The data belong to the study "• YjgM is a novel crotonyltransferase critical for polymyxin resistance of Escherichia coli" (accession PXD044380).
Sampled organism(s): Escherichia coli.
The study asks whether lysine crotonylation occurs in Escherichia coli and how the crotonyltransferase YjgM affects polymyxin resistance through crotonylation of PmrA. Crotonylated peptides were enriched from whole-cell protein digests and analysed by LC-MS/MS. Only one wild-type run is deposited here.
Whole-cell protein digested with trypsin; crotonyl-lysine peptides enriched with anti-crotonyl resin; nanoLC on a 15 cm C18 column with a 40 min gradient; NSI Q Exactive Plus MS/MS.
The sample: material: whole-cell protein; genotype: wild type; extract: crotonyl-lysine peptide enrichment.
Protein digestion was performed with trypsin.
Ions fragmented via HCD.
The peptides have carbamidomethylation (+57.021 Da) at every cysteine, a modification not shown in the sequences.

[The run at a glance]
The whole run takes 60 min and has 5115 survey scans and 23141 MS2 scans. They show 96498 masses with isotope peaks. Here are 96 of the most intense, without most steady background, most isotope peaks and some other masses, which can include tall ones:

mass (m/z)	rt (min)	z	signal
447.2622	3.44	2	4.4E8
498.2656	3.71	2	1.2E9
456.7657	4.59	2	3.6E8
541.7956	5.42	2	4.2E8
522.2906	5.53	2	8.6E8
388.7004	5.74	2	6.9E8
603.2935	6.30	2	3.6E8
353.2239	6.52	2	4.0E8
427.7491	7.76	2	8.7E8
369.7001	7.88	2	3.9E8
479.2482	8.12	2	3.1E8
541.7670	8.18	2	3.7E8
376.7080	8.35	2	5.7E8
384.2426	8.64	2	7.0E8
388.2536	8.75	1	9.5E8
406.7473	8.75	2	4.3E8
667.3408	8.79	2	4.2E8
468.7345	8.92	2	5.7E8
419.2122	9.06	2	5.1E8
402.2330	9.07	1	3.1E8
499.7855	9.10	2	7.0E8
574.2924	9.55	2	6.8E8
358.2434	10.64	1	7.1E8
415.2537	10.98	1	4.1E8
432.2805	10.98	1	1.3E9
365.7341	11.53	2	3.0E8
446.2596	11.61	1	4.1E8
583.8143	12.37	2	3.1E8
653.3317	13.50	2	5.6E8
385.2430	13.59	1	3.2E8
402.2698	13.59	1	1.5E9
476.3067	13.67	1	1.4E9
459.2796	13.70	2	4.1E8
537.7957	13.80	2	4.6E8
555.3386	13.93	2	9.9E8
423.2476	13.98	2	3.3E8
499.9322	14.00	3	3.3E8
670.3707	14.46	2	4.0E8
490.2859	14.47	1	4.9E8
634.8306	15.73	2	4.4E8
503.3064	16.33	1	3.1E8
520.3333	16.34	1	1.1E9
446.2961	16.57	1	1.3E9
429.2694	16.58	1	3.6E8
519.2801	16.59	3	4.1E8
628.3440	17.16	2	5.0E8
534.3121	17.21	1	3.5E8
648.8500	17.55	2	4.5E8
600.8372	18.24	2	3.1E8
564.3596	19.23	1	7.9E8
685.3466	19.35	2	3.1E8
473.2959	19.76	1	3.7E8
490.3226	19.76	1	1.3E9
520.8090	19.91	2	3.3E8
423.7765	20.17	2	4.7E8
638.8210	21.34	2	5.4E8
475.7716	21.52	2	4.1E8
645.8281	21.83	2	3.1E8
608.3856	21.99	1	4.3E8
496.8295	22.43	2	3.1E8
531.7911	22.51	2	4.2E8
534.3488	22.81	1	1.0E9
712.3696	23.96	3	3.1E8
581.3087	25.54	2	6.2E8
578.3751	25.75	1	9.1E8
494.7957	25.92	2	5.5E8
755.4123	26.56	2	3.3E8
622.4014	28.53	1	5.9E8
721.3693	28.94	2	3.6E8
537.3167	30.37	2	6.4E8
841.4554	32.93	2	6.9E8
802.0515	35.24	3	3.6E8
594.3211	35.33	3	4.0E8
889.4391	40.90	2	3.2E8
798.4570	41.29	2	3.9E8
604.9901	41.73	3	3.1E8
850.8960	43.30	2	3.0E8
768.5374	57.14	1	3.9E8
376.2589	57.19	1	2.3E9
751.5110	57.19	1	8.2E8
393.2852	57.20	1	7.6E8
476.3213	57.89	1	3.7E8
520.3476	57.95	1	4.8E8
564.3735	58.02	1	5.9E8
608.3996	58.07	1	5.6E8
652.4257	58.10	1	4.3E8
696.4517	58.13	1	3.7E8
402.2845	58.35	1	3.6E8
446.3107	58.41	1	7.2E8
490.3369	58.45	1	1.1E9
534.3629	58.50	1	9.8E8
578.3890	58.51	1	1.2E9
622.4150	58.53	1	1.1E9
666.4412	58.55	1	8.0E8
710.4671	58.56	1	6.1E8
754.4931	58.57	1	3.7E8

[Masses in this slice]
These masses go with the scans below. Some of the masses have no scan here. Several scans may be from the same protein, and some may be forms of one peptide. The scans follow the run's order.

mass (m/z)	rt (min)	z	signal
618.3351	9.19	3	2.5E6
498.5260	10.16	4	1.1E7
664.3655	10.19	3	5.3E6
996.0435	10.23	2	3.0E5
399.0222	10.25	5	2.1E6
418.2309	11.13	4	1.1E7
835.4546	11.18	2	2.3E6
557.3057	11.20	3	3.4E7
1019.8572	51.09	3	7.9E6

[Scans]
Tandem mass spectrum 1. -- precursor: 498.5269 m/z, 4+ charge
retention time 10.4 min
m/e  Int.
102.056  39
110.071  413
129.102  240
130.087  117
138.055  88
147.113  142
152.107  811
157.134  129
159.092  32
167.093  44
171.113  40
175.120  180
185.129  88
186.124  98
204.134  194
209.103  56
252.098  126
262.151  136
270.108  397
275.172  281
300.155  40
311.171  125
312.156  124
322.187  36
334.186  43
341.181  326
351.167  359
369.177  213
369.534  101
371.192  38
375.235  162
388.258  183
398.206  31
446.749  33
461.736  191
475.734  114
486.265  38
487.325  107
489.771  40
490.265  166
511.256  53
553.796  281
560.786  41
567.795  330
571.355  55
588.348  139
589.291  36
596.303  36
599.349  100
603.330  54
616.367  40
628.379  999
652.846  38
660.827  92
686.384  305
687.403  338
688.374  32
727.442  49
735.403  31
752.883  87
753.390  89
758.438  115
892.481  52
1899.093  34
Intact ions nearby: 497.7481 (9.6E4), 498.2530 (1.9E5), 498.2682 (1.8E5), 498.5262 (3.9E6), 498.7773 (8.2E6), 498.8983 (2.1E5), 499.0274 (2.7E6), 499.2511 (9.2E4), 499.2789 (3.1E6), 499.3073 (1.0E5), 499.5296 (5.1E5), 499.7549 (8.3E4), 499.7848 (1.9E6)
Hits: {"LAHK(cr)GVHEGHVAAEVIAGK": "probable"}
Labelled peaks:
ion	m/z
imm(E)	102.056
imm(H)	110.071
y1-H2O	129.102
y1-NH3	130.087
y1	147.113
a2	157.134
b2	185.129
y2-H2O	186.124
y2	204.134
y3	275.172
int AEV	300.155
b3	322.187
int VAAE	371.192
y4	388.258
y5	487.325
b9-H2O 2+	490.265
b10 2+	567.795
y6-NH3	599.349
y6	616.367
b12 2+	652.846
y7	687.403
b13 2+	688.374
b14 2+	752.883
b14 2+ isotope	753.390
y8	758.438

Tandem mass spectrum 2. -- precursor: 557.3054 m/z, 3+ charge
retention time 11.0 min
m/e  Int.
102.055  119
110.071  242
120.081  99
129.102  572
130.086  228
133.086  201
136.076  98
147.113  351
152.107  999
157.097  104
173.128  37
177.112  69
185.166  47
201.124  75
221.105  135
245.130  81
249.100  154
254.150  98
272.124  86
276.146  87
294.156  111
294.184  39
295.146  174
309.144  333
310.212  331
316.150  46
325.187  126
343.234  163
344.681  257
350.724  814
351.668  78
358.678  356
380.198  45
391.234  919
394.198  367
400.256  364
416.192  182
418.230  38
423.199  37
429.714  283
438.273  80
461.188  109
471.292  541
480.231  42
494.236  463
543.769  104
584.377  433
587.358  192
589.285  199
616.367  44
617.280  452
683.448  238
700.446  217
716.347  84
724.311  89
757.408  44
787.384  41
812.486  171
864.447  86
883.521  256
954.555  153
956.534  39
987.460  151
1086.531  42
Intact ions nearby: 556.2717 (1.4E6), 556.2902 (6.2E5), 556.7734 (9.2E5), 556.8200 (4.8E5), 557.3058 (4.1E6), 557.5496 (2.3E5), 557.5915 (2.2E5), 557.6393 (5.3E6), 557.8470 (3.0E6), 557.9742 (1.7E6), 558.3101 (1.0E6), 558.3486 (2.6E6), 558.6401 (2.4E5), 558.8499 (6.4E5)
Hits: {"GVHEGHVAAEVIAGK(cr)K": "confident"}
Labelled peaks:
ion	m/z
imm(E)	102.055
imm(H)	110.071
a2	129.102
y1-NH3	130.086
y1	147.113
b2	157.097
int GK(cr)	254.150
int AAE	272.124
b3-H2O	276.146
b3	294.156
b6 2+	309.144
int AGK(cr)	325.187
y2	343.234
b7 2+	358.678
b8 2+	394.198
y3	400.256
b4	423.199
b9 2+	429.714
int IAGK(cr)	438.273
int HEGH	461.188
y4	471.292
b10 2+	494.236
b11 2+	543.769
y5	584.377
a6	589.285
b6	617.280
y6	683.448
b7	716.347
y14 2+	757.408
b8	787.384
y7	812.486
y8	883.521
y9	954.555
b10	987.460
b11	1086.531

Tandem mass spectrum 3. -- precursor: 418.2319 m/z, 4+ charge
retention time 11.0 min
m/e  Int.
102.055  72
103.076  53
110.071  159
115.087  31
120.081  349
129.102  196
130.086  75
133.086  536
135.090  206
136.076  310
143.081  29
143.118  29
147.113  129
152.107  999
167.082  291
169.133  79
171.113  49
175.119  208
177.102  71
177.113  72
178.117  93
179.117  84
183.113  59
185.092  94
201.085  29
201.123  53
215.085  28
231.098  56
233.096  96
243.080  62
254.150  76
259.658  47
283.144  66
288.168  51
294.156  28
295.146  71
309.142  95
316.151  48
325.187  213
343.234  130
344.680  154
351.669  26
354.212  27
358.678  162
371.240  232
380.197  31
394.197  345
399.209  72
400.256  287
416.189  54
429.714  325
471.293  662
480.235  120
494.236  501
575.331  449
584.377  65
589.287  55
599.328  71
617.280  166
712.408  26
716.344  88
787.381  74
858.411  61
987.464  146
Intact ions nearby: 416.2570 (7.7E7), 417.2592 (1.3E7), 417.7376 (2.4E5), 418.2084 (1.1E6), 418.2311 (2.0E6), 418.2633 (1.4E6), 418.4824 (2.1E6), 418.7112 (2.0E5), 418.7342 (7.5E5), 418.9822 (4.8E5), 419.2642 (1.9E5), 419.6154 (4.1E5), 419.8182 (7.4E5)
Same neutral mass as scan 2, in a different charge state and at about the same time. Recurring here: scan 2's b9 2+, b10, b10 2+, y1, y2, y3, y4 and y5.
Hits: {"GVHEGHVAAEVIAGK(cr)K": "confident"}
Labelled peaks:
ion	m/z
imm(E)	102.055
imm(H)	110.071
a2	129.102
y1-NH3	130.086
y1	147.113
b3	294.156
b6 2+	309.142
int AGK(cr)	325.187
y2	343.234
b7 2+	358.678
b8 2+	394.197
y3	400.256
b9 2+	429.714
y4	471.293
b10 2+	494.236
y5	584.377
a6	589.287
b6	617.280
b7	716.344
b8	787.381
b10	987.464

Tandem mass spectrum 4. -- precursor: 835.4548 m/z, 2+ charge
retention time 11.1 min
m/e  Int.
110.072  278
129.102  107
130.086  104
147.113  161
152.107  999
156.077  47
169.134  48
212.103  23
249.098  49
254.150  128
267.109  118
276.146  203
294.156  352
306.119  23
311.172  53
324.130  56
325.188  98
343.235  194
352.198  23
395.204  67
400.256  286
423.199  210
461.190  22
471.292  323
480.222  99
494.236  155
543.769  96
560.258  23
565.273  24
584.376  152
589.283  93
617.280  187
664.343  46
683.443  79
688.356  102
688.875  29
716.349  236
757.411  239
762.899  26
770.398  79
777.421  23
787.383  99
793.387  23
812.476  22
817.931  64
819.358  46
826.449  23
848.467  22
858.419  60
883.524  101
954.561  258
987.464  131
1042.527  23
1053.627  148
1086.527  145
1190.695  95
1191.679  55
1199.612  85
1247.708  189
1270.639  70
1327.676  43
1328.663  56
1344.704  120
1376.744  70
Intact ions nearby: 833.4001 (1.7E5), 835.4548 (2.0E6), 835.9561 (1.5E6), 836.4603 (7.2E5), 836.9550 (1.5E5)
The same neutral mass as scan 2, at another charge and at about the same time. Shared peaks include scan 2's y3, y4, y5, y6, y7, y8, y9 and y14 2+.
Hits: {"GVHEGHVAAEVIAGK(cr)K": "confident"}
Labelled peaks:
ion	m/z
imm(H)	110.072
a2	129.102
y1-NH3	130.086
y1	147.113
int HE-H2O	249.098
int GK(cr)	254.150
int HE	267.109
b3-H2O	276.146
b3	294.156
int HEG-H2O	306.119
int HEG	324.130
int AGK(cr)	325.188
y2	343.235
a4	395.204
y3	400.256
b4	423.199
int HEGH	461.190
y4	471.292
b5	480.222
b10 2+	494.236
b11 2+	543.769
y5	584.376
a6	589.283
b6	617.280
b14 2+	664.343
y6	683.443
a7	688.356
y13 2+	688.875
b7	716.349
y14 2+	757.411
b8	787.383
y7	812.476
prec-H2O 2+	826.449
b9	858.419
y8	883.524
y9	954.561
b10	987.464
y10	1053.627
b11	1086.527
y11	1190.695
b12	1199.612
y12	1247.708
b13	1270.639
b14	1327.676
y13	1376.744

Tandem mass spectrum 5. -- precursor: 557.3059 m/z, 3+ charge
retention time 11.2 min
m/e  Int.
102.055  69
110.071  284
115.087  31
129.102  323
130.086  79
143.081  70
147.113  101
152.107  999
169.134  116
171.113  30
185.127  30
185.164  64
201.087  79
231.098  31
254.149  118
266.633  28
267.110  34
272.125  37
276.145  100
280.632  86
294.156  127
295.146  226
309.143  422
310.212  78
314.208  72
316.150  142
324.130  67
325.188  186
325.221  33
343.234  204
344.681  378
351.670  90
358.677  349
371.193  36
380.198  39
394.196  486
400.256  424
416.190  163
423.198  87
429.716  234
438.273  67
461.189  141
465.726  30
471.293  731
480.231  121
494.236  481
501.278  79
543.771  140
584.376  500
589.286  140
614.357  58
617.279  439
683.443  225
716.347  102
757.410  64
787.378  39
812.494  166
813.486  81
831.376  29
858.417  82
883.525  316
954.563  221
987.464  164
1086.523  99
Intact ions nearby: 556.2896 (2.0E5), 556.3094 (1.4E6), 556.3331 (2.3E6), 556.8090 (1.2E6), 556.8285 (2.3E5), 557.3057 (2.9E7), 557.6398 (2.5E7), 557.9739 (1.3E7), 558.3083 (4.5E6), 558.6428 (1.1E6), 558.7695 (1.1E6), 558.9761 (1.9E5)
The same neutral mass as scan 4, in a different charge state and at about the same time. Shared peaks include scan 4's y3, y4, y5, y6, y7, y8, y9 and y14 2+.
Hits: {"GVHEGHVAAEVIAGK(cr)K": "confident"}
Labelled peaks:
ion	m/z
imm(E)	102.055
imm(H)	110.071
int AA-CO	115.087
a2	129.102
y1-NH3	130.086
int AA	143.081
y1	147.113
int VA	171.113
int IA	185.127
int AE	201.087
int GK(cr)	254.149
int HE	267.110
int AAE	272.125
b3-H2O	276.145
b3	294.156
b6 2+	309.143
int HEG	324.130
int AGK(cr)	325.188
y2-H2O	325.221
y2	343.234
b7 2+	358.677
int VAAE	371.193
b8 2+	394.196
y3	400.256
b4	423.198
b9 2+	429.716
int IAGK(cr)	438.273
int HEGH	461.189
y4	471.293
b10 2+	494.236
b11 2+	543.771
y5	584.376
a6	589.286
b6	617.279
y6	683.443
b7	716.347
y14 2+	757.410
b8	787.378
y7	812.494
b9	858.417
y8	883.525
y9	954.563
b10	987.464
b11	1086.523

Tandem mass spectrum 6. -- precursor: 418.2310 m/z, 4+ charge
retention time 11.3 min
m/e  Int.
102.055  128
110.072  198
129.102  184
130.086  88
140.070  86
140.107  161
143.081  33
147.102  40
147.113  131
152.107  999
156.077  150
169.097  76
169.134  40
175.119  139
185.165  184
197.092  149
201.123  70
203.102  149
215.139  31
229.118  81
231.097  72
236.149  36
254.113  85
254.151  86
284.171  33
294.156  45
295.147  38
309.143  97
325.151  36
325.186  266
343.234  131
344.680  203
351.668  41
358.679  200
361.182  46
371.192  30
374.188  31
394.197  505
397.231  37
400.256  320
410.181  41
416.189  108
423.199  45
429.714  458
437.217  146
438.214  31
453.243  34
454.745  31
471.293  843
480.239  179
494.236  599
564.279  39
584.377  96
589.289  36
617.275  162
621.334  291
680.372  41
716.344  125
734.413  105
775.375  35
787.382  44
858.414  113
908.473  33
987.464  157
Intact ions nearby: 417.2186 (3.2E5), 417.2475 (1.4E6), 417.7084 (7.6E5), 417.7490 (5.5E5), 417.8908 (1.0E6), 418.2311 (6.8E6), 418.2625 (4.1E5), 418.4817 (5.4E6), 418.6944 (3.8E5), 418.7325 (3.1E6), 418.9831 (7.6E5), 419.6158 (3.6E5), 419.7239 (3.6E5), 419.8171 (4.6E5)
The same neutral mass as scan 4, at another charge and at about the same time. Shared peaks include scan 4's b9, b10, b10 2+, y1, y2, y3, y4 and y5.
Hits: {"GVHEGHVAAEVIAGK(cr)K": "confident"}
Labelled peaks:
ion	m/z
imm(E)	102.055
imm(H)	110.072
a2	129.102
y1-NH3	130.086
int AA	143.081
y1	147.113
int EV-CO	201.123
int EV	229.118
y4 2+	236.149
int GK(cr)	254.151
b3	294.156
b6 2+	309.143
int AGK(cr)	325.186
y2	343.234
b7 2+	358.679
int VAAE	371.192
b8 2+	394.197
y3	400.256
b4	423.199
b9 2+	429.714
y4	471.293
b10 2+	494.236
y5	584.377
b6	617.275
y13-NH3 2+	680.372
b7	716.344
b8	787.382
b9	858.414
b10	987.464

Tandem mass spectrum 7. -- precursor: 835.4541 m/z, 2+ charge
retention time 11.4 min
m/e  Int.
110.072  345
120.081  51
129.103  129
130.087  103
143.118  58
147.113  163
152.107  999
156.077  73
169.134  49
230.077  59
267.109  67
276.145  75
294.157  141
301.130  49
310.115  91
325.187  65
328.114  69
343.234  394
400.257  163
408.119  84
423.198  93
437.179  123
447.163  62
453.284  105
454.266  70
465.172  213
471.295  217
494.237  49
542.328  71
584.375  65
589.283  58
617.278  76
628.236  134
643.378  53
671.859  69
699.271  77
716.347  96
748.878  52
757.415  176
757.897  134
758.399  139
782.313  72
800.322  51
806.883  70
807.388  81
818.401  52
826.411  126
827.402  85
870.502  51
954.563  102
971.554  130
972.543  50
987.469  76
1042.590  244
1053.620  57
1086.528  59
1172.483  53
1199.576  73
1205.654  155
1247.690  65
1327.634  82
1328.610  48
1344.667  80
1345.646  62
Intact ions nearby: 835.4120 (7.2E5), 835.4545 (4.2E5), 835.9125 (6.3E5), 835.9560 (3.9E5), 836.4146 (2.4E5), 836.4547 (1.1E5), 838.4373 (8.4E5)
The same neutral mass as scan 2, at another charge and at about the same time. The peaks in common include that scan's b11, y1, y2, y3, y4, y5, y9 and y14 2+.
Hits: {"GVHEGHVAAEVIAGK(cr)K": "confident"}
Labelled peaks:
ion	m/z
imm(H)	110.072
a2	129.103
y1-NH3	130.087
y1	147.113
b3-H2O	276.145
b3	294.157
int AGK(cr)	325.187
y2	343.234
y3	400.257
b4	423.198
y4-H2O	453.284
y4-NH3	454.266
y4	471.295
b10 2+	494.237
y5	584.375
a6	589.283
b6	617.278
b7	716.347
y14 2+	757.415
y9	954.563
b10	987.469
y10	1053.620
b11	1086.528
y12	1247.690

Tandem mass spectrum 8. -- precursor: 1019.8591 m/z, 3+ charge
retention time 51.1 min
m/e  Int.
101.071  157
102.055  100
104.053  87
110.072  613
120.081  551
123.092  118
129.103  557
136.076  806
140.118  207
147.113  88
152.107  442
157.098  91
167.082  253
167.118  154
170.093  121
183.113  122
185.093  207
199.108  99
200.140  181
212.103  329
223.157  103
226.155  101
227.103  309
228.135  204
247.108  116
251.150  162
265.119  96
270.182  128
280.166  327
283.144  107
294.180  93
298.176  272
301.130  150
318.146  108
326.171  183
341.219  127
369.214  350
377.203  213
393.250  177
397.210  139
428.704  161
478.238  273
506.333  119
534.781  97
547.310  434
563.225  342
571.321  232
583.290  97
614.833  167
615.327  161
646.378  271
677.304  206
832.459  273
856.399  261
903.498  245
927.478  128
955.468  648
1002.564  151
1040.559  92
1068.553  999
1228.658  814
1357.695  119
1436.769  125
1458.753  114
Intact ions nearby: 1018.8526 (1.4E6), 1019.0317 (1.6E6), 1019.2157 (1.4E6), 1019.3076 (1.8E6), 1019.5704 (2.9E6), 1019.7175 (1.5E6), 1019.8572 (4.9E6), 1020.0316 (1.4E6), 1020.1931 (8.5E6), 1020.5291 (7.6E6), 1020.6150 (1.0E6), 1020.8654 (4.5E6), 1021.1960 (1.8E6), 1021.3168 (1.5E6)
Hits: {"HYFDPK(cr)VIPSIAYTEPEVAWVGLTEK": "confident"}
Labelled peaks:
ion	m/z
imm(E)	102.055
imm(H)	110.072
imm(F)	120.081
y1-H2O	129.103
imm(Y)	136.076
y1	147.113
int VG	157.098
int PS-H2O	167.082
int PS	185.093
int EP-CO	199.108
int EP	227.103
int YT-H2O	247.108
int YT	265.119
int VGL	270.182
int IPS-H2O	280.166
int PK(cr)	294.180
int IPS	298.176
b2	301.130
int PEV	326.171
int PSIA	369.214
y3	377.203
int PK(cr)V	393.250
int PEVA	397.210
b6 2+	428.704
b7 2+	478.238
int PK(cr)VI	506.333
b8 2+	534.781
y5	547.310
b4	563.225
int PEVAW	583.290
y11 2+	614.833
y6	646.378
y7	832.459
b6	856.399
y8	903.498
a7	927.478
b7	955.468
y9	1002.564
a8	1040.559
b8	1068.553
y11	1228.658
y12	1357.695
b12	1436.769
y13	1458.753

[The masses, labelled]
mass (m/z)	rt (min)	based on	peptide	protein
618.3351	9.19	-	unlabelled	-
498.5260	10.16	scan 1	LAHK(cr)GVHEGHVAAEVIAGK	lpdA
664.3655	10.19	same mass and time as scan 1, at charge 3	LAHK(cr)GVHEGHVAAEVIAGK	lpdA
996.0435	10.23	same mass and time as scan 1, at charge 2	LAHK(cr)GVHEGHVAAEVIAGK	lpdA
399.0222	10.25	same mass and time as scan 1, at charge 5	LAHK(cr)GVHEGHVAAEVIAGK	lpdA
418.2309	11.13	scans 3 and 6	GVHEGHVAAEVIAGK(cr)K	lpdA
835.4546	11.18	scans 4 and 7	GVHEGHVAAEVIAGK(cr)K	lpdA
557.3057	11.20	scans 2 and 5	GVHEGHVAAEVIAGK(cr)K	lpdA
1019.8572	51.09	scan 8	HYFDPK(cr)VIPSIAYTEPEVAWVGLTEK	lpdA

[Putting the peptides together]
- Scans 1, 2, 3, 4, 5, 6, 7 and 8: 3 peptides of Dihydrolipoyl dehydrogenase (lpdA, P0A9P2). These scans cover residues 320-365 of its 474 residues.